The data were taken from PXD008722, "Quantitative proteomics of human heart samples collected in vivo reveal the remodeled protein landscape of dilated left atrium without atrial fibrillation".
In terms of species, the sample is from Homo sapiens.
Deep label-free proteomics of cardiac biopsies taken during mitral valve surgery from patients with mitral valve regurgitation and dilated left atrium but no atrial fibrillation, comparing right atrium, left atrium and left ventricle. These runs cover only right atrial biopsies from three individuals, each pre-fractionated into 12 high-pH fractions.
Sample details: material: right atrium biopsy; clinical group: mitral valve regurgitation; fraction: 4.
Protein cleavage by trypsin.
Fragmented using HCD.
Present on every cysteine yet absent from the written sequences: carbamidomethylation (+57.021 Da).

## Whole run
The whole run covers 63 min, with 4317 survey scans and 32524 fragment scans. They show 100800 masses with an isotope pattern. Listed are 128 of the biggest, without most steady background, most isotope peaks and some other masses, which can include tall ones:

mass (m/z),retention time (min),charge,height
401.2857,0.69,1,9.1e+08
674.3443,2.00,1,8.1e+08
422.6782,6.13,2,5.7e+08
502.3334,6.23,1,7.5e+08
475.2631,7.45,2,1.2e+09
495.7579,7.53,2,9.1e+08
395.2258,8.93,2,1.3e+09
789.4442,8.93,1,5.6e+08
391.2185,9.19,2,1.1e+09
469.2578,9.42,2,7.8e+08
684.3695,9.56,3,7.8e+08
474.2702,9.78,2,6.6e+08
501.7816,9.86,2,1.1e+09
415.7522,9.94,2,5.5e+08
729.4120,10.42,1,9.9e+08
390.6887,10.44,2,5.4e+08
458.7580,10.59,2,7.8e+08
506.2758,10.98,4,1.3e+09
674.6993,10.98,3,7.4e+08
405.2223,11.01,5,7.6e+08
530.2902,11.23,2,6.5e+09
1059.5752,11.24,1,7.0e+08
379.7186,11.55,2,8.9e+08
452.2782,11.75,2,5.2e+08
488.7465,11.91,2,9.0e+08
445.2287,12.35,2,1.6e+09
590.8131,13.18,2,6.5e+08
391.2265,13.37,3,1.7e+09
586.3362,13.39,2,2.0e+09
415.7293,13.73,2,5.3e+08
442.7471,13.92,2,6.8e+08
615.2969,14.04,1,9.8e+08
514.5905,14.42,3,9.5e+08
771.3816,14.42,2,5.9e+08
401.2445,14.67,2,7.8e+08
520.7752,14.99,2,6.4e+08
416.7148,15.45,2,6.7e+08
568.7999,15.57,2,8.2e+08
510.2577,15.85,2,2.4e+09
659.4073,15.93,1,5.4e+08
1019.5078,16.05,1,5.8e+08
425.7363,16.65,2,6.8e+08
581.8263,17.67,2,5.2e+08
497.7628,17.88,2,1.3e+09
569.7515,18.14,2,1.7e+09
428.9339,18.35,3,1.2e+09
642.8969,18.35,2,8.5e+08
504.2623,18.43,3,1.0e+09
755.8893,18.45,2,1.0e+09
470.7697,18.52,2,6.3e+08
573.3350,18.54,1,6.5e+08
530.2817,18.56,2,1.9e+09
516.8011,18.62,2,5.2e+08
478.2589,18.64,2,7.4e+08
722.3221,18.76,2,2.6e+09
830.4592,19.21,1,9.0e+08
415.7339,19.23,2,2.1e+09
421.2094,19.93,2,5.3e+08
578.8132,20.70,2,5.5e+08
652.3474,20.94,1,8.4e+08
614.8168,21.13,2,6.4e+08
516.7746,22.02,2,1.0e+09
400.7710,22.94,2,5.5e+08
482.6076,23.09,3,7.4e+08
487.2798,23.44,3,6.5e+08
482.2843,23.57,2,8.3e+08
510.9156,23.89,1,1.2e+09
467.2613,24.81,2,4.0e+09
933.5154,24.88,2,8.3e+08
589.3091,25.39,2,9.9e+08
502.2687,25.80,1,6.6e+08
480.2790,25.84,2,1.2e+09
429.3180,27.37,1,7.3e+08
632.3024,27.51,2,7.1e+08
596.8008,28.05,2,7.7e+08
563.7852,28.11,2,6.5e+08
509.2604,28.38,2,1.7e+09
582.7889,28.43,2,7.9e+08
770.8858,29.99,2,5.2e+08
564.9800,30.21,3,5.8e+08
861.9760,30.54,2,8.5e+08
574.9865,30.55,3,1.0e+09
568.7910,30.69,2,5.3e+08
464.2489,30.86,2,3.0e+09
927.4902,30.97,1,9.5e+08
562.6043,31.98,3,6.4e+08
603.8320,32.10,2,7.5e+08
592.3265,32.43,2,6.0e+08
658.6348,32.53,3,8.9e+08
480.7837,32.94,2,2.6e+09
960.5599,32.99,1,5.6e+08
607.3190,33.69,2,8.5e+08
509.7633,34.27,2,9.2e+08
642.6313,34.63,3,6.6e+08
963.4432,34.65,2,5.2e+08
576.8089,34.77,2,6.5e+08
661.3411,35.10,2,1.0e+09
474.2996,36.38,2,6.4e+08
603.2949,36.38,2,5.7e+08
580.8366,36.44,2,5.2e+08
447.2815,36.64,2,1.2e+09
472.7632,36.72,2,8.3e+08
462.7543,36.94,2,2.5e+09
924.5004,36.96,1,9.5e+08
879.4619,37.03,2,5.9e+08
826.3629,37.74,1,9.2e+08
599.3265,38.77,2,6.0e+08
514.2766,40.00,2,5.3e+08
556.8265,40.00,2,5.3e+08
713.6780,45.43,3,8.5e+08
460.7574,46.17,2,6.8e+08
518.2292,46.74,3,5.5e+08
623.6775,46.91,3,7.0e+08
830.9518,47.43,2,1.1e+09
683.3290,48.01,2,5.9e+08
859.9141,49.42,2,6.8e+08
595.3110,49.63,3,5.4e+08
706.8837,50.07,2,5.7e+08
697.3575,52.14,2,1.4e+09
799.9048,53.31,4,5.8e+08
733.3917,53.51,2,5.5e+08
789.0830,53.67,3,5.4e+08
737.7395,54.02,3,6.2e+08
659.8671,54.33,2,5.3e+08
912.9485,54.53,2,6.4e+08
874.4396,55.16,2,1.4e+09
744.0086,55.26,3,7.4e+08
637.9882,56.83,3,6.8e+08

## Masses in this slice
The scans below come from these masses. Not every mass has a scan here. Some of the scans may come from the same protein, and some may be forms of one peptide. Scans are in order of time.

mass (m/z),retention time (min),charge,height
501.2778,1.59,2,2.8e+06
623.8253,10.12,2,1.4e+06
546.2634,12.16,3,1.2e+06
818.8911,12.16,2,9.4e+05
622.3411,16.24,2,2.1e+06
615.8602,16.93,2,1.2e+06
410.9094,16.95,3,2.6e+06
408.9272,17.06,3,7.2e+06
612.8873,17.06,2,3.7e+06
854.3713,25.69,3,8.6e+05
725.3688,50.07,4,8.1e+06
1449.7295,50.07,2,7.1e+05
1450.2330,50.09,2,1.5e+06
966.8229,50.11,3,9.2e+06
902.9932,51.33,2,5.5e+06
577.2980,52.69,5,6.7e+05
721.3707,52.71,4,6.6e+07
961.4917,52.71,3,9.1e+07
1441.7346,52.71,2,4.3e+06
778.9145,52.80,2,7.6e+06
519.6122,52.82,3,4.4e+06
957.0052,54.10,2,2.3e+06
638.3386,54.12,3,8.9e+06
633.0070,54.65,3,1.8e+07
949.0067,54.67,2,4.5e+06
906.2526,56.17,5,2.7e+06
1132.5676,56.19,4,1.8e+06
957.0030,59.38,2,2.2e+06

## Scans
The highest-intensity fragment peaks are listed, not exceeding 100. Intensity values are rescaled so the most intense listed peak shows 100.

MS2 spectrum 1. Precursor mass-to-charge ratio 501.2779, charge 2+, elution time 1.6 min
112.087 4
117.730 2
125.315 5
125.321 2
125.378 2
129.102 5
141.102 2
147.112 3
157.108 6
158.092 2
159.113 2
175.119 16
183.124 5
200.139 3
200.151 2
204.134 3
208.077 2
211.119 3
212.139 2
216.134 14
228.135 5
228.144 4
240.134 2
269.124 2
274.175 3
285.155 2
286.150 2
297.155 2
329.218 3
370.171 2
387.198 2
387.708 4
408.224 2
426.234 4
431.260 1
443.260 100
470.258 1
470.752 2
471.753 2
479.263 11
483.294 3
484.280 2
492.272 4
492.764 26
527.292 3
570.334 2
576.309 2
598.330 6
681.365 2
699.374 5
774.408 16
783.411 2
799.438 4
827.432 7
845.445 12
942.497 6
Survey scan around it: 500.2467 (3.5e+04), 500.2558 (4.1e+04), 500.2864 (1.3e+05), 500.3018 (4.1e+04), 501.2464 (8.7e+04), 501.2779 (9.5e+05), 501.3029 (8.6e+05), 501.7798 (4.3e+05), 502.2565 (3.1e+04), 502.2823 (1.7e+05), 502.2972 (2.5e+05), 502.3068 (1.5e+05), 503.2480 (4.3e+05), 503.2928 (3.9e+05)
Peptide: RAPTTATQR [very high, 99%]
From: Ubiquitin-conjugating enzyme E2 J2 (UBE2J2, Q8N2K1)
Fragment matches: 112.087 is imm. R-NH3; 157.108 is y1-H2O; 158.092 is y1-NH3; 175.119 is y1; 200.151 is a2; 211.119 is b2-NH3; 228.144 is b2; 286.150 is y2-NH3; 387.198 is y3-NH3; 387.708 is y7^2; 492.272 is precursor-H2O^2; 492.764 is precursor-NH3^2; 527.292 is b5; 570.334 is a6; 576.309 is y5; 598.330 is b6; 681.365 is b7-H2O; 699.374 is b7; 774.408 is y7; 799.438 is a8; 827.432 is b8; 845.445 is y8

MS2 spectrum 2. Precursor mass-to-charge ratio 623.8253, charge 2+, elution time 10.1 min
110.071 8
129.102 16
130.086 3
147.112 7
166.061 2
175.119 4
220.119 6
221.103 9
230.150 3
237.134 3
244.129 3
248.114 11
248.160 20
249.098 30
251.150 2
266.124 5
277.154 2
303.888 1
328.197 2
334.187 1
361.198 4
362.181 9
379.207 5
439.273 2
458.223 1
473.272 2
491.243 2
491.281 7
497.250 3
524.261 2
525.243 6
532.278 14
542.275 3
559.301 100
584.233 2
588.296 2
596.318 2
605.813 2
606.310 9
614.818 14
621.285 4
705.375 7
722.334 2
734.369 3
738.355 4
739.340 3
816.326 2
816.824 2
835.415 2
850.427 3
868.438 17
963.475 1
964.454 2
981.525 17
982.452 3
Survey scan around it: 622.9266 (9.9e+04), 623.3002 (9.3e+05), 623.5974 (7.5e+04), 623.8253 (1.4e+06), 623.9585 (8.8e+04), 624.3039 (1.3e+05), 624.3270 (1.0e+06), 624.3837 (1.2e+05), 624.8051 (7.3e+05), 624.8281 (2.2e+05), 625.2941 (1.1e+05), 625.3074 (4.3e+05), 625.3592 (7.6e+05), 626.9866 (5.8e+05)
Peptide: QHLYVDKN(+0.98)TK [very high, 99%]
From: Succinate--CoA ligase [ADP/GDP-forming] subunit alpha, mitochondrial (SUCLG1, P53597)
Fragment matches: 110.071 is imm. H; 129.102 is y1-H2O; 130.086 is y1-NH3; 147.112 is y1; 230.150 is y2-H2O; 244.129 is DK internal; 248.114 is b2-H2O; 248.160 is y2; 249.098 is b2-NH3; 251.150 is HL internal; 266.124 is b2; 277.154 is LY internal; 361.198 is b3-H2O; 362.181 is b3-NH3; 379.207 is b3; 458.223 is VDKN(+0.98) internal; 473.272 is y4-H2O; 491.243 is b8-H2O^2; 491.281 is y4; 524.261 is b4-H2O; 525.243 is b4-NH3; 542.275 is b4; 588.296 is y5-H2O; 606.310 is y5; 614.818 is precursor-H2O^2; 705.375 is y6; 738.355 is b6-H2O; 739.340 is b6-NH3; 850.427 is y7-H2O; 868.438 is y7; 981.525 is y8; 982.452 is b8-NH3

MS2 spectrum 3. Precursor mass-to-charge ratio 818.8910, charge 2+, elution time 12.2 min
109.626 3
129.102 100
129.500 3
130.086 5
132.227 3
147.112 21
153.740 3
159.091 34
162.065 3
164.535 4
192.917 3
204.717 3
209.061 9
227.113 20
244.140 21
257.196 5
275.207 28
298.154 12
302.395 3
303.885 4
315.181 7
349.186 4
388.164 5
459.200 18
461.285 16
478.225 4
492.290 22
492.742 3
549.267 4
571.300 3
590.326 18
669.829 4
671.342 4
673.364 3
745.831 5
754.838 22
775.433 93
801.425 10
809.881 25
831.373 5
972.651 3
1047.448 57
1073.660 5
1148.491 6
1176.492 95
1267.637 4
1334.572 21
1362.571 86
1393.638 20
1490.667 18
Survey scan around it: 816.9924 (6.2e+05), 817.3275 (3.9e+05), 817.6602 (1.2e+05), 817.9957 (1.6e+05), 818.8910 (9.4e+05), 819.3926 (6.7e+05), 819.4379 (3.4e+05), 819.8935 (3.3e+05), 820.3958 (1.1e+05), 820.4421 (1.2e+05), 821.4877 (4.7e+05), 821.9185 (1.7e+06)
Peptide: SRPTQTCTDEWKK [very high, 99%]
From: Serine/threonine-protein kinase TNNI3K (TNNI3K, Q59H18)
Fragment matches: 129.102 is y1-H2O; 130.086 is y1-NH3; 147.112 is y1; 159.091 is imm. W; 227.113 is b2-NH3; 244.140 is b2; 257.196 is y2-H2O; 275.207 is y2; 315.181 is WK internal; 461.285 is y3; 590.326 is y4; 671.342 is b6; 745.831 is b12^2; 809.881 is precursor-H2O^2; 831.373 is b7; 1047.448 is b9; 1148.491 is a10; 1176.492 is b10; 1334.572 is a11; 1362.571 is b11; 1393.638 is y11; 1490.667 is b12

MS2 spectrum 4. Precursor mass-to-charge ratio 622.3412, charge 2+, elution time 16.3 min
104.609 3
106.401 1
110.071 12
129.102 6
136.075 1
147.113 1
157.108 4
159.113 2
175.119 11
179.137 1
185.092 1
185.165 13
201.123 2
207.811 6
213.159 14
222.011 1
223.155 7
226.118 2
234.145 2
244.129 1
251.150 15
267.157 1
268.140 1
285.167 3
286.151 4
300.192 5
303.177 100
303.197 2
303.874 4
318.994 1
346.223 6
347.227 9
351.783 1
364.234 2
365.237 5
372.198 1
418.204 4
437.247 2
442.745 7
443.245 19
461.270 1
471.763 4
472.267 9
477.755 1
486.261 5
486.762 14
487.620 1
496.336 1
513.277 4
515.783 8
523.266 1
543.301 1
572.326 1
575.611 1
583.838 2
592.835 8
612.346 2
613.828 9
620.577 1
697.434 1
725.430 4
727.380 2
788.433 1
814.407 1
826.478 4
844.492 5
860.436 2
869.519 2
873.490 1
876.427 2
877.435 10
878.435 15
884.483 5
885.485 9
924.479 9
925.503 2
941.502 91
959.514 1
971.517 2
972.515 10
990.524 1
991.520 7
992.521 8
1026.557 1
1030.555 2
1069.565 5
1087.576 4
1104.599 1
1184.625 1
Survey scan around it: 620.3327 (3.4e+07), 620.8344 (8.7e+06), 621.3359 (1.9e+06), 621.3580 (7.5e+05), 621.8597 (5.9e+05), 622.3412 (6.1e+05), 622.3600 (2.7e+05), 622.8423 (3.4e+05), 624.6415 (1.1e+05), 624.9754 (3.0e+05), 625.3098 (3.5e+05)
Peptide: RDTINLLDQR [low, 60%]
From: Golgi membrane protein 1 (GOLM1, Q8NBJ4), if the peptide is right
Fragment matches: 157.108 is y1-H2O; 175.119 is y1; 285.167 is y2-H2O; 286.151 is y2-NH3; 303.177 is y2; 418.204 is y3; 486.261 is b4; 513.277 is y4-H2O; 613.828 is precursor-NH3^2; 826.478 is b7; 924.479 is b8-NH3; 941.502 is b8; 1069.565 is b9; 1087.576 is y9

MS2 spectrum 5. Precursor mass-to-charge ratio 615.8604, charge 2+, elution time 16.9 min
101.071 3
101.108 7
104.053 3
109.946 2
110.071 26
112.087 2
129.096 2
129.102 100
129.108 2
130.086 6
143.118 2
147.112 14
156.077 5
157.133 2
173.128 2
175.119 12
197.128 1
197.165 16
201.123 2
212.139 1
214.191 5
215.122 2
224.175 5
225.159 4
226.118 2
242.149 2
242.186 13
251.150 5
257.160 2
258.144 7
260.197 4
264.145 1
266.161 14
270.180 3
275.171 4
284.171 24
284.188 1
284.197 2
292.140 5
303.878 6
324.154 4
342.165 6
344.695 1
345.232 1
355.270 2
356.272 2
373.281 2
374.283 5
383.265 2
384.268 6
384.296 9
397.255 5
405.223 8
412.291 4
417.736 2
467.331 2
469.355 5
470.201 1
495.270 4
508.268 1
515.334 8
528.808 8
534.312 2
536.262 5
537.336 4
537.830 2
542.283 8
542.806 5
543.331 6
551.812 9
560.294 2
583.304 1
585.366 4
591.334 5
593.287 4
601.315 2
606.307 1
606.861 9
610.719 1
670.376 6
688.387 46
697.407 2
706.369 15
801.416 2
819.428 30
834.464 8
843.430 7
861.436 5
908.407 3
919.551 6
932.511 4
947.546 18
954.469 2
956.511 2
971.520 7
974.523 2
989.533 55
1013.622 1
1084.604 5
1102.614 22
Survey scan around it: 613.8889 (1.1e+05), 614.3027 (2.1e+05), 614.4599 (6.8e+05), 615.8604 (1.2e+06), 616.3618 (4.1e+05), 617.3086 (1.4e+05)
Peptide: KIGIMPGHIHK [very high, 99%]
From: Succinate--CoA ligase [ADP/GDP-forming] subunit alpha, mitochondrial (SUCLG1, P53597)
Fragment matches: 101.108 is a1; 104.053 is imm. M; 110.071 is imm. H; 129.102 is y1-H2O; 130.086 is y1-NH3; 147.112 is y1; 214.191 is a2; 224.175 is b2-H2O; 225.159 is b2-NH3; 242.186 is b2; 251.150 is HI internal; 266.161 is y2-H2O; 284.171 is y2; 284.197 is IGI internal; 292.140 is PGH internal; 344.695 is y6^2; 384.296 is a4; 397.255 is y3; 405.223 is PGHI internal; 412.291 is b4; 417.736 is b8^2; 495.270 is y9^2; 515.334 is a5; 534.312 is y4; 542.283 is PGHIH internal; 542.806 is b10^2; 543.331 is b5; 551.812 is y10^2; 591.334 is y5; 688.387 is y6; 697.407 is b7; 819.428 is y7; 834.464 is b8; 919.551 is a9; 932.511 is y8; 947.546 is b9; 989.533 is y9; 1084.604 is b10; 1102.614 is y10

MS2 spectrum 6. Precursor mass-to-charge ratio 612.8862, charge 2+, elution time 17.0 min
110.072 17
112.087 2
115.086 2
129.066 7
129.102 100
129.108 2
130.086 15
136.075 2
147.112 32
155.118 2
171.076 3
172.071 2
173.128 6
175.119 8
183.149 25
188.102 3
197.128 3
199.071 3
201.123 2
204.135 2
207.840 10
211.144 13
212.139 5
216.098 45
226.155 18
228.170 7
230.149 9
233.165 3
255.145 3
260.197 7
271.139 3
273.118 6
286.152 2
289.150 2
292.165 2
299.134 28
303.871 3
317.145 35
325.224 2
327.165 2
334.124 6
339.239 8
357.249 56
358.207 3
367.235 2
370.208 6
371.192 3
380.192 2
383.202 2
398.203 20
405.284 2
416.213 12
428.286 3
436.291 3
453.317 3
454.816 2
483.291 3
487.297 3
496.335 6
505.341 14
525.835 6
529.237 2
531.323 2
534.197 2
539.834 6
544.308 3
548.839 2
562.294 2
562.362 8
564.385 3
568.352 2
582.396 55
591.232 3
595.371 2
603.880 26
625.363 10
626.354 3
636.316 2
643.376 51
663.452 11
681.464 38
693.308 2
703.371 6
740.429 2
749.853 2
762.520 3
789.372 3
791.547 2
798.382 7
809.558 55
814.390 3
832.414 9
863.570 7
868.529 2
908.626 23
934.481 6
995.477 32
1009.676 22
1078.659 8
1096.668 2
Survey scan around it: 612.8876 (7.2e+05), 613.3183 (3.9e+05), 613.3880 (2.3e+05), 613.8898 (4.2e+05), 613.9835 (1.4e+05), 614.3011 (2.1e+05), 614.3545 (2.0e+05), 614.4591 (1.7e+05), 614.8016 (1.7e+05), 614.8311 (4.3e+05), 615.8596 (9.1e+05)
Peptide: TNTVKVPKPIK [very high, 99%]
From: Ketosamine-3-kinase (FN3KRP, Q9HA64)
Fragment matches: 129.102 is y1-H2O; 130.086 is y1-NH3; 147.112 is y1; 173.128 is TV-CO internal; 183.149 is PI-CO internal; 188.102 is a2; 197.128 is VP internal; 199.071 is b2-NH3; 201.123 is TV internal; 211.144 is PI internal; 216.098 is b2; 226.155 is PK internal; 228.170 is VK internal; 260.197 is y2; 289.150 is a3; 299.134 is b3-H2O; 317.145 is b3; 325.224 is KVP internal; 339.239 is y3-H2O; 357.249 is y3; 398.203 is b4-H2O; 405.284 is y7^2; 416.213 is b4; 428.286 is TVKV internal; 436.291 is PKPI internal; 453.317 is KVPK internal; 454.816 is y8^2; 483.291 is b9^2; 496.335 is y9-H2O^2; 505.341 is y9^2; 531.323 is b10-NH3^2; 539.834 is b10^2; 544.308 is b5; 562.362 is y10^2; 582.396 is y5; 603.880 is precursor-H2O^2; 625.363 is b6-H2O; 626.354 is b6-NH3; 643.376 is b6; 681.464 is y6; 740.429 is b7; 809.558 is y7; 868.529 is b8; 908.626 is y8; 1009.676 is y9; 1078.659 is b10

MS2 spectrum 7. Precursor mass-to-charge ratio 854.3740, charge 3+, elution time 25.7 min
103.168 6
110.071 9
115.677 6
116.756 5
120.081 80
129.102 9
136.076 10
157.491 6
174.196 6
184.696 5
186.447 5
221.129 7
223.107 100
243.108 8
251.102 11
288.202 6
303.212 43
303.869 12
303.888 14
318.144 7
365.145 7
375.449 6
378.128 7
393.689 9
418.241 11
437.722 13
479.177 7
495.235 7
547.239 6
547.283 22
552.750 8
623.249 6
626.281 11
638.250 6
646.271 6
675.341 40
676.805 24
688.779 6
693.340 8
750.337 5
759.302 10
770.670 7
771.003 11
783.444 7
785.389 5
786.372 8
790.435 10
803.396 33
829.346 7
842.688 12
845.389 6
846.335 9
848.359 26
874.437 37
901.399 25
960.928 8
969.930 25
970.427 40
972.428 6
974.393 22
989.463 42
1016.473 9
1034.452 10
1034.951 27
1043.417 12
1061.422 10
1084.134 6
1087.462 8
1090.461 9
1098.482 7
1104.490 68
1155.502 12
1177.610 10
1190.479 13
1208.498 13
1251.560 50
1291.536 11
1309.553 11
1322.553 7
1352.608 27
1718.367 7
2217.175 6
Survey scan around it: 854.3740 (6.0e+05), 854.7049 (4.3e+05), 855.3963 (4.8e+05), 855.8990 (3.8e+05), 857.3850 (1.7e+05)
Peptide: SYNQEHSQSFTFDDAQQEDRK via the M+1 peak [very high, 99%]
From: Chaperone Ric-8A (RIC8A, Q9NPQ8)
Fragment matches: 110.071 is imm. H; 120.081 is imm. F; 129.102 is y1-H2O; 136.076 is imm. Y; 223.107 is a2; 243.108 is NQ internal; 251.102 is b2; 303.212 is y2; 365.145 is b3; 378.128 is FDD internal; 393.689 is y6-NH3^2; 418.241 is y3; 437.722 is y7^2; 479.177 is TFDD internal; 495.235 is y8^2; 547.283 is y4; 552.750 is y9^2; 626.281 is y10^2; 646.271 is b11-H2O^2; 675.341 is y5; 676.805 is y11^2; 750.337 is y12^2; 759.302 is b6; 770.670 is y19^3; 771.003 is y19^3 13C; 785.389 is y6-H2O; 786.372 is y6-NH3; 803.396 is y6; 846.335 is b7; 848.359 is precursor-NH3^3; 874.437 is y7; 901.399 is y15^2; 960.928 is y16-H2O^2; 969.930 is y16^2; 970.427 is y16^2 13C; 972.428 is y8-NH3; 974.393 is b8; 989.463 is y8; 1034.452 is y17^2; 1034.951 is y17^2 13C; 1043.417 is b9-H2O; 1061.422 is b9; 1087.462 is y9-NH3; 1098.482 is y18^2; 1104.490 is y9; 1155.502 is y19^2; 1190.479 is b10-H2O; 1208.498 is b10; 1251.560 is y10; 1291.536 is b11-H2O; 1309.553 is b11; 1352.608 is y11

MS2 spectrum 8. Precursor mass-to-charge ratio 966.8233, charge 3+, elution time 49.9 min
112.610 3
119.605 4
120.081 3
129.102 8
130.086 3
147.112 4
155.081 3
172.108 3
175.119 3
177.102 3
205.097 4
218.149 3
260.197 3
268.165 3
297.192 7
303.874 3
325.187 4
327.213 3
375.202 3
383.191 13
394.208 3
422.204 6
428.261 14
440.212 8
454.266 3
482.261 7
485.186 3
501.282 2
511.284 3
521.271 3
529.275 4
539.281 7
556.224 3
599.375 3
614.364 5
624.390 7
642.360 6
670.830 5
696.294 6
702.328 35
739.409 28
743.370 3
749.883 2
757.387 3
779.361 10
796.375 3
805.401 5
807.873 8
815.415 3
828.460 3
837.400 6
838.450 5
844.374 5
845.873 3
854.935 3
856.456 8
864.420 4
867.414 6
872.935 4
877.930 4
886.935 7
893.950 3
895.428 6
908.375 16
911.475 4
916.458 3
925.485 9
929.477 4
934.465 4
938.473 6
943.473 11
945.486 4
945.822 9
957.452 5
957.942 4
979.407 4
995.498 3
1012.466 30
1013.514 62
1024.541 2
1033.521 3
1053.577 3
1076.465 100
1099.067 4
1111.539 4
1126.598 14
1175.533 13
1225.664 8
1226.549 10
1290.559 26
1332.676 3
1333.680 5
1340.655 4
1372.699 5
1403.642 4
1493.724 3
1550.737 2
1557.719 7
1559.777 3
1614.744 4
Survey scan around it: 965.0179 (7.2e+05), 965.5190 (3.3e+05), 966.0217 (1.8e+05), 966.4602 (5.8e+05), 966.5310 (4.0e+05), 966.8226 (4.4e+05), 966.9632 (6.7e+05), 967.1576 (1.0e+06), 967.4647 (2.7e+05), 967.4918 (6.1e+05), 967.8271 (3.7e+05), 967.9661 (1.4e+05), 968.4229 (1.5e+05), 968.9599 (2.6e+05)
Peptide: RVATPVDWKDGDSVM(+15.99)VLPTIPEEEAK [very high, 99%]
From: Peroxiredoxin-6 (PRDX6, P30041)
Fragment matches: 120.081 is b2-NH3^2; 129.102 is y1-H2O; 130.086 is y1-NH3; 147.112 is y1; 218.149 is y2; 327.213 is b3; 428.261 is b4; 485.186 is PEEE internal; 529.275 is VDWK internal; 556.224 is PEEEA internal; 670.830 is b12^2; 702.328 is y6; 739.409 is b7; 815.415 is y7; 837.400 is b15^2; 877.930 is b16-H2O^2; 886.935 is b16^2; 916.458 is y8; 925.485 is b8; 934.465 is b17-H2O^2; 943.473 is b17^2; 945.486 is precursor-CH4SO^3; 945.822 is precursor-CH4SO^3 13C; 995.498 is y9-H2O; 1013.514 is y9; 1033.521 is b19-H2O^2; 1053.577 is b9; 1099.067 is b20^2; 1126.598 is y10; 1225.664 is y11; 1340.655 is b12; 1372.699 is y12

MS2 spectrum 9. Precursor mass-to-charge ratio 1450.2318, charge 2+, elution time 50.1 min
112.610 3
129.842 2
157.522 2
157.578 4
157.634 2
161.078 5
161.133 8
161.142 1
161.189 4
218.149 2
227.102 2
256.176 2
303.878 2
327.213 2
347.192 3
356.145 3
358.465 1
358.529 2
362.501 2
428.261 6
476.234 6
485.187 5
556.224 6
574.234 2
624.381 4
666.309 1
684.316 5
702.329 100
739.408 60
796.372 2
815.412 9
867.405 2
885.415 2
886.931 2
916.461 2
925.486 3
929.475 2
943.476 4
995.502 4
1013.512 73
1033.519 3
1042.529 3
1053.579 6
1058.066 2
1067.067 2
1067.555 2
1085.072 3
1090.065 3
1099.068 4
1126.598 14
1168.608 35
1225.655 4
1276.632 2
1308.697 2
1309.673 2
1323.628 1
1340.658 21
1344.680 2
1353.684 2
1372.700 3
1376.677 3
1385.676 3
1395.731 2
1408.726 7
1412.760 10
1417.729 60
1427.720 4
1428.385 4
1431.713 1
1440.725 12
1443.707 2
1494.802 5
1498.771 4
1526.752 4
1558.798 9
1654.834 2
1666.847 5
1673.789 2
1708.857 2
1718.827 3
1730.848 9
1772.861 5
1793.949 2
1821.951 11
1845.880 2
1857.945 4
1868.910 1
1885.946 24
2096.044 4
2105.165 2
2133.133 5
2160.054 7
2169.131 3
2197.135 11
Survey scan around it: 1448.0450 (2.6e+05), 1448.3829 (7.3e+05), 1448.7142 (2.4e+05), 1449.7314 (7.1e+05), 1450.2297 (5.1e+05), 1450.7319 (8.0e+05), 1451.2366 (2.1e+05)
Peptide: RVATPVDWKDGDSVM(+15.99)VLPTIPEEEAK via the M+1 peak [very high, 99%]
From: Peroxiredoxin-6 (PRDX6, P30041)
Fragment matches: 218.149 is y2; 227.102 is PE internal; 256.176 is b2; 327.213 is b3; 347.192 is y3; 356.145 is PEE internal; 428.261 is b4; 476.234 is y4; 485.187 is PEEE internal; 556.224 is PEEEA internal; 624.381 is b6; 684.316 is y6-H2O; 702.329 is y6; 739.408 is b7; 815.412 is y7; 886.931 is b16^2; 916.461 is y8; 925.486 is b8; 943.476 is b17^2; 995.502 is y9-H2O; 1013.512 is y9; 1033.519 is b19-H2O^2; 1042.529 is b19^2; 1053.579 is b9; 1090.065 is b20-H2O^2; 1099.068 is b20^2; 1126.598 is y10; 1168.608 is b10; 1276.632 is b23^2; 1308.697 is y12-CH4SO; 1323.628 is b12-NH3; 1340.658 is b12; 1372.700 is y12; 1376.677 is b25^2; 1417.729 is precursor-CH4SO^2; 1440.725 is precursor-H2O^2; 1494.802 is y14-CH4SO; 1498.771 is a14; 1526.752 is b14; 1558.798 is y14; 1666.847 is y16-CH4SO; 1673.789 is b15; 1708.857 is b16-CH4SO; 1730.848 is y16; 1772.861 is b16; 1821.951 is b17-CH4SO; 1845.880 is y17; 1857.945 is a17; 1868.910 is b17-NH3; 1885.946 is b17; 2096.044 is y19-CH4SO; 2133.133 is b20-CH4SO; 2160.054 is y19; 2169.131 is a20; 2197.135 is b20

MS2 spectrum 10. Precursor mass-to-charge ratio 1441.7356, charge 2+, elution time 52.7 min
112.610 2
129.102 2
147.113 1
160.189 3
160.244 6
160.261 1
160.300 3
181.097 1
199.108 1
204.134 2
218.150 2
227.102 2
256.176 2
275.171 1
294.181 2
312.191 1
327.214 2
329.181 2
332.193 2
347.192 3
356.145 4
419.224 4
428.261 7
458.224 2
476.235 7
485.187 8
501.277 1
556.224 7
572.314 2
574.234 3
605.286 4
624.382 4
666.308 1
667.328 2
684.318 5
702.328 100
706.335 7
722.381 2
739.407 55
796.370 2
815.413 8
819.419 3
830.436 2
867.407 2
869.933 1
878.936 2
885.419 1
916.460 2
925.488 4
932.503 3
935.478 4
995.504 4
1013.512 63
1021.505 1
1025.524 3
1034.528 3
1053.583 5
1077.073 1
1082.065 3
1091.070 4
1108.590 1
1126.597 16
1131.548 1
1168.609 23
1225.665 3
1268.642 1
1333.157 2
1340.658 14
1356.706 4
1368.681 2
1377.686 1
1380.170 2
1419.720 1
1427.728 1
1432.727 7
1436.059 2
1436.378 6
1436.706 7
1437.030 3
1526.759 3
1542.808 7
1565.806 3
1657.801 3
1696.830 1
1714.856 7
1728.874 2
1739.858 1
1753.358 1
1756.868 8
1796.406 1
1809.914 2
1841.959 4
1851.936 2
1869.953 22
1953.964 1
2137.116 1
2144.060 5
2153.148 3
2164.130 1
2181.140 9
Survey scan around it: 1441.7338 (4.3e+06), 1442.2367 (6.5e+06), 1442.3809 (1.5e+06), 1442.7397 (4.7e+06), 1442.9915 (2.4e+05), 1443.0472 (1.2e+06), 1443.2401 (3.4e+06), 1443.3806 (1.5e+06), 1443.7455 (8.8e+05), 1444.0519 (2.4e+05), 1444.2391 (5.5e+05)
Compared with scan 8, this peptide measures about 15.99 Da lighter. The peaks in common include scan 8's y1, y2, y6, y7, y8, y9, y10 and y11. Shifted by that mass, divided by the ion's charge: that scan's b16^2 to 878.936, b17^2 to 935.478, b20^2 to 1091.070, y12 to 1356.706.
Peptide: RVATPVDWKDGDSVMVLPTIPEEEAK [very high, 99%]
From: Peroxiredoxin-6 (PRDX6, P30041)
Fragment matches: 129.102 is y1-H2O; 147.113 is y1; 181.097 is TP-H2O internal; 199.108 is TP internal; 218.150 is y2; 227.102 is PE internal; 256.176 is b2; 294.181 is LPT-H2O internal; 312.191 is LPT internal; 327.214 is b3; 329.181 is y3-H2O; 347.192 is y3; 356.145 is PEE internal; 428.261 is b4; 458.224 is y4-H2O; 476.235 is y4; 485.187 is PEEE internal; 556.224 is PEEEA internal; 624.382 is b6; 667.328 is PTIPEE internal; 684.318 is y6-H2O; 702.328 is y6; 722.381 is b7-NH3; 739.407 is b7; 815.413 is y7; 869.933 is b16-H2O^2; 878.936 is b16^2; 916.460 is y8; 925.488 is b8; 935.478 is b17^2; 995.504 is y9-H2O; 1013.512 is y9; 1025.524 is b19-H2O^2; 1034.528 is b19^2; 1053.583 is b9; 1082.065 is b20-H2O^2; 1091.070 is b20^2; 1108.590 is y10-H2O; 1126.597 is y10; 1168.609 is b10; 1225.665 is y11; 1268.642 is b23^2; 1333.157 is b24^2; 1340.658 is b12; 1356.706 is y12; 1368.681 is b25^2; 1432.727 is precursor-H2O^2; 1526.759 is b14; 1542.808 is y14; 1657.801 is b15; 1696.830 is y16-H2O; 1714.856 is y16; 1728.874 is a16; 1756.868 is b16; 1841.959 is a17; 1851.936 is b17-H2O; 1869.953 is b17; 2144.060 is y19; 2153.148 is a20; 2181.140 is b20

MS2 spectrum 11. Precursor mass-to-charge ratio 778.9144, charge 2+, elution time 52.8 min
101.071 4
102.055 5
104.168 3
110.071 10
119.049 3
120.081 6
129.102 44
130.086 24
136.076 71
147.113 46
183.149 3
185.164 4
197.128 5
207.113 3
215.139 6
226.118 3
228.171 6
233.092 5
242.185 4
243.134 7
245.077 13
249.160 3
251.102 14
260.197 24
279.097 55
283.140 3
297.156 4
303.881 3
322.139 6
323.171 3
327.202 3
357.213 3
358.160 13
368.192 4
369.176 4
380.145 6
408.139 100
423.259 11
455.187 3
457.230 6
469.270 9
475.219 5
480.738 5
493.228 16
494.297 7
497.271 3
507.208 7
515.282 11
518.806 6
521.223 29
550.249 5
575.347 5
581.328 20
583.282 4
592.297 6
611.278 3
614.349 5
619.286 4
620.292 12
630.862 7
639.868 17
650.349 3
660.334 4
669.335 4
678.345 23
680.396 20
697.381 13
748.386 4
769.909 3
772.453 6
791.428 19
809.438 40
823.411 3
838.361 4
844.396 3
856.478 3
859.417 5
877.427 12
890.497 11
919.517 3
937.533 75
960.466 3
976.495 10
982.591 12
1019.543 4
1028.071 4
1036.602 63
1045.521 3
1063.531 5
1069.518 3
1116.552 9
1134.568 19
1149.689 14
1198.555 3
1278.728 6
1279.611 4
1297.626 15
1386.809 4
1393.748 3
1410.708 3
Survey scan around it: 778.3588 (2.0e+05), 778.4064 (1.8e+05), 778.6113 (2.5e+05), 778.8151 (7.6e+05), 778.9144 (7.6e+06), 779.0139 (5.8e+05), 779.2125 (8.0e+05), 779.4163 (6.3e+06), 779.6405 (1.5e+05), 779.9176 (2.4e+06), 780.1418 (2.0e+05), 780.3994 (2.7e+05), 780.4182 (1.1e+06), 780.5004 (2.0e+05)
Peptide: YDEIVKEVSAYIK [very high, 99%]
From: Elongation factor 1-alpha 2 (EEF1A2, Q05639)
Fragment matches: 102.055 is imm. E; 129.102 is y1-H2O; 130.086 is y1-NH3; 136.076 is imm. Y; 147.113 is y1; 215.139 is EI-CO internal; 228.171 is VK internal; 242.185 is y2-H2O; 243.134 is EI internal; 245.077 is DE internal; 251.102 is a2; 260.197 is y2; 279.097 is b2; 322.139 is SAY internal; 357.213 is VKE internal; 358.160 is DEI internal; 380.145 is a3; 408.139 is b3; 423.259 is y3; 457.230 is DEIV internal; 469.270 is y8^2; 493.228 is a4; 494.297 is y4; 518.806 is y9^2; 521.223 is b4; 575.347 is y10^2; 581.328 is y5; 592.297 is a5; 620.292 is b5; 630.862 is y11-H2O^2; 639.868 is y11^2; 680.396 is y6; 697.381 is y12^2; 748.386 is b6; 769.909 is precursor-H2O^2; 791.428 is y7-H2O; 809.438 is y7; 859.417 is b7-H2O; 877.427 is b7; 919.517 is y8-H2O; 937.533 is y8; 976.495 is b8; 1036.602 is y9; 1045.521 is b9-H2O; 1063.531 is b9; 1116.552 is b10-H2O; 1134.568 is b10; 1149.689 is y10; 1278.728 is y11; 1279.611 is b11-H2O; 1297.626 is b11; 1393.748 is y12; 1410.708 is b12

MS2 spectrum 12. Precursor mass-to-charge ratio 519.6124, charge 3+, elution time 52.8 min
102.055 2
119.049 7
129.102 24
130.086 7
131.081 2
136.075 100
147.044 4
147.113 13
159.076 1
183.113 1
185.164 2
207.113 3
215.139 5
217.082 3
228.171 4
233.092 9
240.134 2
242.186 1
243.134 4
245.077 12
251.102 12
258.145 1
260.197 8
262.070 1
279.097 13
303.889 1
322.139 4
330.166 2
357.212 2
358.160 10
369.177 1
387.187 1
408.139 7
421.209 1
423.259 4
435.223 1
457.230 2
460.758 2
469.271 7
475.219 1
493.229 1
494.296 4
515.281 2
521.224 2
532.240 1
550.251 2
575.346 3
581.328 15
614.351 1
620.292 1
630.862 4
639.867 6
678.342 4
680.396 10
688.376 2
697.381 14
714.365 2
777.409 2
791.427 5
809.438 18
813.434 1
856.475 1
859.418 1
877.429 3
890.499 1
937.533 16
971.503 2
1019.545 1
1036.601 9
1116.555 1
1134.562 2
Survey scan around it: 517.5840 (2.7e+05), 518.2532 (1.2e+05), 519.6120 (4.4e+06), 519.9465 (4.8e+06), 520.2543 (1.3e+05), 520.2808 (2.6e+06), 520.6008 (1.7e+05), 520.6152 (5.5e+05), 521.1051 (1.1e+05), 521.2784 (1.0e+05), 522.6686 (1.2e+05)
The same neutral mass as scan 11, at another charge and at about the same time. The peaks in common include scan 11's y6, y7, y8, y8^2, y9, y10^2, y11^2 and y12^2.
Peptide: YDEIVKEVSAYIK [very high, 99%]
From: Elongation factor 1-alpha 2 (EEF1A2, Q05639)
Fragment matches: 102.055 is imm. E; 129.102 is y1-H2O; 130.086 is y1-NH3; 131.081 is SA-CO internal; 136.075 is imm. Y; 147.113 is y1; 159.076 is SA internal; 215.139 is EI-CO internal; 217.082 is DE-CO internal; 228.171 is VK internal; 240.134 is KE-H2O internal; 242.186 is y2-H2O; 243.134 is EI internal; 245.077 is DE internal; 251.102 is a2; 258.145 is KE internal; 260.197 is y2; 279.097 is b2; 322.139 is SAY internal; 357.212 is VKE internal; 358.160 is DEI internal; 387.187 is EVSA internal; 408.139 is b3; 421.209 is VSAY internal; 423.259 is y3; 435.223 is SAYI internal; 457.230 is DEIV internal; 460.758 is y8-NH3^2; 469.271 is y8^2; 493.229 is a4; 494.296 is y4; 521.224 is b4; 575.346 is y10^2; 581.328 is y5; 620.292 is b5; 630.862 is y11-H2O^2; 639.867 is y11^2; 680.396 is y6; 688.376 is y12-H2O^2; 697.381 is y12^2; 791.427 is y7-H2O; 809.438 is y7; 859.418 is b7-H2O; 877.429 is b7; 937.533 is y8; 1036.601 is y9; 1116.555 is b10-H2O; 1134.562 is b10

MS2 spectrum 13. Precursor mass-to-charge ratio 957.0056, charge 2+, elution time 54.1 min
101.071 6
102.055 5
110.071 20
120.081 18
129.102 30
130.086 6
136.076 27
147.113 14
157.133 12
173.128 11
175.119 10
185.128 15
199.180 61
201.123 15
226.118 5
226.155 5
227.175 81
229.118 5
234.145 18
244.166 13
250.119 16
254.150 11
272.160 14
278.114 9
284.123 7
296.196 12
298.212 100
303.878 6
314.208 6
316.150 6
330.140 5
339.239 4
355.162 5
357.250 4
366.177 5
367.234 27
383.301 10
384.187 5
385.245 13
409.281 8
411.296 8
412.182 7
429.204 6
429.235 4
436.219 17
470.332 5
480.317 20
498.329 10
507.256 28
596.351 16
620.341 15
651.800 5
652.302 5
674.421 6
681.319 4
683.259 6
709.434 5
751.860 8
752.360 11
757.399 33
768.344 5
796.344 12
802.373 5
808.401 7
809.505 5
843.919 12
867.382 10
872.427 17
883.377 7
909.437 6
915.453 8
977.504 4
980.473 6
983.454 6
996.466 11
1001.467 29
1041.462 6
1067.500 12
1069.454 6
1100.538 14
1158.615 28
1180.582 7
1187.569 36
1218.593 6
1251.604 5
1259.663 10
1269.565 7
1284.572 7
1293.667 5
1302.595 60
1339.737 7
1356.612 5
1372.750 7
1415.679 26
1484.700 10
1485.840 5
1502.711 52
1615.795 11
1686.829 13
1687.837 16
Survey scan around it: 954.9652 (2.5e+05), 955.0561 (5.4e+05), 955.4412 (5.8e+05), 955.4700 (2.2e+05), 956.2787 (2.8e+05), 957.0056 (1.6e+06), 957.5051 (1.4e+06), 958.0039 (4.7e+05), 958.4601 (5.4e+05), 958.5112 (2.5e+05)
Peptide: LIALSIDSVEDHLAW(+15.99)SK [high, 90%]
From: Peroxiredoxin-6 (PRDX6, P30041)
Fragment matches: 102.055 is imm. E; 110.071 is imm. H; 129.102 is y1-H2O; 130.086 is y1-NH3; 147.113 is y1; 157.133 is IA-CO internal; 173.128 is LS-CO internal; 185.128 is IA internal; 199.180 is a2; 201.123 is LS internal; 227.175 is b2; 229.118 is ID internal; 234.145 is y2; 254.150 is ALS-H2O internal; 272.160 is ALS internal; 296.196 is LSI-H2O internal; 298.212 is b3; 314.208 is LSI internal; 316.150 is SID internal; 366.177 is DHL internal; 383.301 is a4; 385.245 is IALS internal; 411.296 is b4; 429.235 is LSID internal; 436.219 is y3; 470.332 is a5; 480.317 is b5-H2O; 498.329 is b5; 507.256 is y4; 620.341 is y5; 651.800 is y11^2; 652.302 is y11^2 13C; 751.860 is y13^2; 752.360 is y13^2 13C; 757.399 is y6; 808.401 is y14^2; 843.919 is y15^2; 872.427 is y7; 983.454 is y8-H2O; 1001.467 is y8; 1100.538 is y9; 1187.569 is y10; 1293.667 is b12; 1302.595 is y11; 1415.679 is y12; 1484.700 is y13-H2O; 1502.711 is y13; 1615.795 is y14; 1686.829 is y15; 1687.837 is y15 13C

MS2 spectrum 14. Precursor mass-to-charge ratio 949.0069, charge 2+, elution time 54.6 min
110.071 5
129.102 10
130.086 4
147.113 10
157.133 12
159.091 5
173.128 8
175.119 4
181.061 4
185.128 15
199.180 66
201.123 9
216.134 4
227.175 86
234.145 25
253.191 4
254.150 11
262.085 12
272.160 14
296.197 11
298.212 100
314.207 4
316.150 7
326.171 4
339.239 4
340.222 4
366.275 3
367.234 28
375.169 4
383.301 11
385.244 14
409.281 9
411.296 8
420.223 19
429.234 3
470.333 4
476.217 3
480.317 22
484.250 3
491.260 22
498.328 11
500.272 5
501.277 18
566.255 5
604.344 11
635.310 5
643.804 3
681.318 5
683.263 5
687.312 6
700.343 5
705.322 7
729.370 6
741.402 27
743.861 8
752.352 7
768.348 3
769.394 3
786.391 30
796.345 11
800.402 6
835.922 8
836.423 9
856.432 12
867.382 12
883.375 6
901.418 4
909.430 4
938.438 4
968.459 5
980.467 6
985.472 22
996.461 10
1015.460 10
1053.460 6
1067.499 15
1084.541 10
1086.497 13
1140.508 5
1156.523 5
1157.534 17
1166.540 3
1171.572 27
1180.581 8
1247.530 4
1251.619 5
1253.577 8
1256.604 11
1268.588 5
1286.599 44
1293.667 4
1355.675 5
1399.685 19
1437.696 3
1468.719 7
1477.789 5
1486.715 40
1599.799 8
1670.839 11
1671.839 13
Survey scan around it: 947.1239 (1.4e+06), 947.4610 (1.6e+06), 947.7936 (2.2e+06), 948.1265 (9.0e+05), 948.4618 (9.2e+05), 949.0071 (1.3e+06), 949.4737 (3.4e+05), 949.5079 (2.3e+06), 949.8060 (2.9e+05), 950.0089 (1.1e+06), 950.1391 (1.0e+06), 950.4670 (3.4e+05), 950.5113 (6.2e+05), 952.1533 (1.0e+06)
Relative to scan 13, the neutral mass is about 16.00 Da lighter. Shared peaks include that scan's b2, b3, b4, b5, b12, y1 and y2. Shifted by that mass: that scan's y3 to 420.223, y4 to 491.260, y5 to 604.344, y6 to 741.402, y7 to 856.432.
Peptide: LIALSIDSVEDHLAWSK [very high, 99%]
From: Peroxiredoxin-6 (PRDX6, P30041)
Fragment matches: 110.071 is imm. H; 129.102 is y1-H2O; 130.086 is y1-NH3; 147.113 is y1; 157.133 is IA-CO internal; 159.091 is imm. W; 173.128 is LS-CO internal; 185.128 is IA internal; 199.180 is a2; 201.123 is LS internal; 216.134 is y2-H2O; 227.175 is b2; 234.145 is y2; 254.150 is ALS-H2O internal; 272.160 is ALS internal; 296.197 is LSI-H2O internal; 298.212 is b3; 314.207 is LSI internal; 316.150 is SID internal; 383.301 is a4; 385.244 is IALS internal; 411.296 is b4; 420.223 is y3; 429.234 is LSID internal; 470.333 is a5; 480.317 is b5-H2O; 491.260 is y4; 498.328 is b5; 604.344 is y5; 643.804 is y11^2; 700.343 is y12^2; 741.402 is y6; 743.861 is y13^2; 800.402 is y14^2; 835.922 is y15^2; 836.423 is y15^2 13C; 856.432 is y7; 985.472 is y8; 1084.541 is y9; 1171.572 is y10; 1268.588 is y11-H2O; 1286.599 is y11; 1293.667 is b12; 1399.685 is y12; 1477.789 is b14; 1486.715 is y13; 1599.799 is y14; 1670.839 is y15; 1671.839 is y15 13C

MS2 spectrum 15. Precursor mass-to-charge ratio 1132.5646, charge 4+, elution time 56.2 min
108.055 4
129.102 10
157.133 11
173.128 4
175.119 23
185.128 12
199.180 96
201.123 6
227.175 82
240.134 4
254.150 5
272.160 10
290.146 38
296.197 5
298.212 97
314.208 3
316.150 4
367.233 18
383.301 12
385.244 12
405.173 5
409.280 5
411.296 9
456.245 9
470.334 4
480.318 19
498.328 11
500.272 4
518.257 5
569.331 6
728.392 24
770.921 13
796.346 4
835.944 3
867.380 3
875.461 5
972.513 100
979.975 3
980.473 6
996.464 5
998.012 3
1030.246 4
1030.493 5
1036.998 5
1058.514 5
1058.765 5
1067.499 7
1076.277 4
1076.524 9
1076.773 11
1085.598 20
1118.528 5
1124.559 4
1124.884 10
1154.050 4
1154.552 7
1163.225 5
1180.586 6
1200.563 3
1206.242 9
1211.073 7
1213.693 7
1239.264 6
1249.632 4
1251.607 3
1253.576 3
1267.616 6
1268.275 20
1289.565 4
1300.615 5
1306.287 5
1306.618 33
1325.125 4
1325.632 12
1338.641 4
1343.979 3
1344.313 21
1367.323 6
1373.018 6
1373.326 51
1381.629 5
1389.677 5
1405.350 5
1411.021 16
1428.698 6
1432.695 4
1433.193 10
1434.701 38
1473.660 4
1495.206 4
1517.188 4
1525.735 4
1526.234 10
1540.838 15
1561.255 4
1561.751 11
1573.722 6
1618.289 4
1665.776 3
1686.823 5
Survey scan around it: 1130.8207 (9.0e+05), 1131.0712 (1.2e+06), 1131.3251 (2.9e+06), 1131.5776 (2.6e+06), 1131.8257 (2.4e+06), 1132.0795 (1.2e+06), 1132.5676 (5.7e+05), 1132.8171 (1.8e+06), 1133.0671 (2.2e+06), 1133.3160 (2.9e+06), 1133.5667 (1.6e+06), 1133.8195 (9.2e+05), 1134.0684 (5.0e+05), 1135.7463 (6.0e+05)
Against scan 14, this peptide measures about 2630.23 Da heavier. The peaks in common include scan 14's b2, b3, b4 and b5.
Peptide: LIALSIDSVEDHLAWSKDINAYNCEEPTEKLPFPIIDDR [very high, 99%]
From: Peroxiredoxin-6 (PRDX6, P30041)
Fragment matches: 157.133 is IA-CO internal; 173.128 is LS-CO internal; 175.119 is y1; 185.128 is IA internal; 199.180 is a2; 201.123 is LS internal; 227.175 is b2; 254.150 is ALS-H2O internal; 272.160 is ALS internal; 290.146 is y2; 296.197 is LSI-H2O internal; 298.212 is b3; 314.208 is LSI internal; 316.150 is SID internal; 383.301 is a4; 385.244 is IALS internal; 405.173 is y3; 411.296 is b4; 456.245 is PTEK internal; 470.334 is a5; 480.318 is b5-H2O; 498.328 is b5; 518.257 is y4; 569.331 is PTEKL internal; 728.392 is y6; 770.921 is y13^2; 875.461 is y7; 972.513 is y8; 979.975 is y16^2; 980.473 is y16^2 13C; 1036.998 is y17^2; 1085.598 is y9; 1118.528 is y18^2; 1124.559 is y28^3; 1124.884 is y28^3 13C; 1154.050 is y19^2; 1154.552 is y19^2 13C; 1211.073 is y20^2; 1213.693 is y10; 1267.616 is y21^2; 1306.287 is y33^3; 1325.125 is y22^2; 1343.979 is y34^3; 1432.695 is y24^2; 1433.193 is y24^2 13C; 1525.735 is y25^2; 1526.234 is y25^2 13C; 1540.838 is y13; 1561.255 is y26^2; 1561.751 is y26^2 13C

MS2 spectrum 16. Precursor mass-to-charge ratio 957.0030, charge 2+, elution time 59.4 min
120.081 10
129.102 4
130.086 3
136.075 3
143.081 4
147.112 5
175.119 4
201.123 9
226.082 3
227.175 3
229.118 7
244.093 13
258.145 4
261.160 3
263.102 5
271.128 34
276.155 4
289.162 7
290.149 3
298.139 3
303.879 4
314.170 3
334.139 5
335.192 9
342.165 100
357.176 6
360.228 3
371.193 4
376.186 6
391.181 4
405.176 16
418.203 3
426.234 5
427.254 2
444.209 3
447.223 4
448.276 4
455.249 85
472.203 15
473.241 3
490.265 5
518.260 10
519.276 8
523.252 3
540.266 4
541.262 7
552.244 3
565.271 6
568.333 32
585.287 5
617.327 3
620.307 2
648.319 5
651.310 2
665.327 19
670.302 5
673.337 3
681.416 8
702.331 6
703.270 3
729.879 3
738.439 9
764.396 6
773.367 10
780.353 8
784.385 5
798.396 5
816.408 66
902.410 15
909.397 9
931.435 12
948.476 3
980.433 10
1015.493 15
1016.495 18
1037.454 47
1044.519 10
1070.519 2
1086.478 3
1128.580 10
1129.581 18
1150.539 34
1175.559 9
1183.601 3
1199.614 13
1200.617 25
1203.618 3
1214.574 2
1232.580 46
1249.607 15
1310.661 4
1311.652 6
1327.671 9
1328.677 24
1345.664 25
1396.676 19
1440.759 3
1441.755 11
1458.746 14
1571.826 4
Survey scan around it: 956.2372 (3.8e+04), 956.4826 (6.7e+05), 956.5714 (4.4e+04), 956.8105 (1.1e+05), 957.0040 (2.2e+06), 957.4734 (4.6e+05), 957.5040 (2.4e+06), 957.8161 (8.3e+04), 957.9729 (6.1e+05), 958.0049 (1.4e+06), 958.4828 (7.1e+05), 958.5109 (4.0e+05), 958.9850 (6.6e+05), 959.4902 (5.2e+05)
Peptide: (+27.99)-ELAILLGMLDPAEKDEK [high, 90%]
From: Peroxiredoxin-6 (PRDX6, P30041)
Fragment matches: 129.102 is y1-H2O; 130.086 is y1-NH3; 147.112 is y1; 201.123 is LD-CO internal; 227.175 is IL internal; 229.118 is LD internal; 258.145 is y2-H2O; 271.128 is b2; 276.155 is y2; 298.139 is PAE internal; 314.170 is a3; 342.165 is b3; 391.181 is y3; 426.234 is PAEK internal; 427.254 is a4; 444.209 is AEKD internal; 455.249 is b4; 519.276 is y4; 541.262 is PAEKD internal; 568.333 is b5; 648.319 is y5; 670.302 is PAEKDE internal; 673.337 is y12^2; 681.416 is b6; 702.331 is y6-NH3; 729.879 is y13^2; 738.439 is b7; 798.396 is y7-H2O; 816.408 is y7; 931.435 is y8; 1044.519 is y9; 1175.559 is y10; 1214.574 is y11-H2O; 1232.580 is y11; 1345.664 is y12; 1458.746 is y13; 1571.826 is y14

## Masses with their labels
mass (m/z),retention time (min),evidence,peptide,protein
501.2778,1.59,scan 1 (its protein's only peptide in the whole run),RAPTTATQR,UBE2J2 (rests on one peptide)
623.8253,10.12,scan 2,QHLYVDKN(+0.98)TK,SUCLG1
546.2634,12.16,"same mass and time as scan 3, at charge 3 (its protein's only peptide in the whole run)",SRPTQTCTDEWKK,TNNI3K (rests on one peptide)
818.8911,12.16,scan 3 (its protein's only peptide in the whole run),SRPTQTCTDEWKK,TNNI3K (rests on one peptide)
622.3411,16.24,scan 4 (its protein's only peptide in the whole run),RDTINLLDQR (uncertain),"GOLM1, if the peptide is right (rests on one peptide)"
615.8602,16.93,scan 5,KIGIMPGHIHK,SUCLG1
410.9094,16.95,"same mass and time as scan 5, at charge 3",KIGIMPGHIHK,SUCLG1
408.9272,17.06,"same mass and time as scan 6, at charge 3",TNTVKVPKPIK,FN3KRP
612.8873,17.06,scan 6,TNTVKVPKPIK,FN3KRP
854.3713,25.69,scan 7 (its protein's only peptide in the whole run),SYNQEHSQSFTFDDAQQEDRK via the M+1 peak,RIC8A (rests on one peptide)
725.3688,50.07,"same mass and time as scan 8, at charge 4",RVATPVDWKDGDSVM(+15.99)VLPTIPEEEAK,PRDX6
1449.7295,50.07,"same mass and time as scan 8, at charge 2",RVATPVDWKDGDSVM(+15.99)VLPTIPEEEAK,PRDX6
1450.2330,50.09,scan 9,RVATPVDWKDGDSVM(+15.99)VLPTIPEEEAK via the M+1 peak,PRDX6
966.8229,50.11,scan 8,RVATPVDWKDGDSVM(+15.99)VLPTIPEEEAK,PRDX6
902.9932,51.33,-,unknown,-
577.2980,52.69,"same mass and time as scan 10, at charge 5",RVATPVDWKDGDSVMVLPTIPEEEAK,PRDX6
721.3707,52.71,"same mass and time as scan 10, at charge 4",RVATPVDWKDGDSVMVLPTIPEEEAK,PRDX6
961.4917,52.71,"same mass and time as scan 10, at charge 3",RVATPVDWKDGDSVMVLPTIPEEEAK,PRDX6
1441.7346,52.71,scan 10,RVATPVDWKDGDSVMVLPTIPEEEAK,PRDX6
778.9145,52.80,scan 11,YDEIVKEVSAYIK,EEF1A2
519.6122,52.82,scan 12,YDEIVKEVSAYIK,EEF1A2
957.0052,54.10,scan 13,LIALSIDSVEDHLAW(+15.99)SK,PRDX6
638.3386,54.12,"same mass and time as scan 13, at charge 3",LIALSIDSVEDHLAW(+15.99)SK,PRDX6
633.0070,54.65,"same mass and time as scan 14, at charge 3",LIALSIDSVEDHLAWSK,PRDX6
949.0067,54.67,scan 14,LIALSIDSVEDHLAWSK,PRDX6
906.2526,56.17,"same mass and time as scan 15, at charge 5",LIALSIDSVEDHLAWSKDINAYNCEEPTEKLPFPIIDDR,PRDX6
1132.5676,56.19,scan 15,LIALSIDSVEDHLAWSKDINAYNCEEPTEKLPFPIIDDR,PRDX6
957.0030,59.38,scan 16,(+27.99)-ELAILLGMLDPAEKDEK,PRDX6

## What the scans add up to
- Scans 2 and 5: 2 peptides of Succinate--CoA ligase [ADP/GDP-forming] subunit alpha, mitochondrial (SUCLG1, P53597). These scans cover residues 48-57 and 182-192 of its 346 residues.
- Scans 8, 9, 10, 13, 14, 15 and 16: 4 peptides of Peroxiredoxin-6 (PRDX6, P30041). These scans cover residues 68-106, 109-125 and 174-199 of its 224 residues.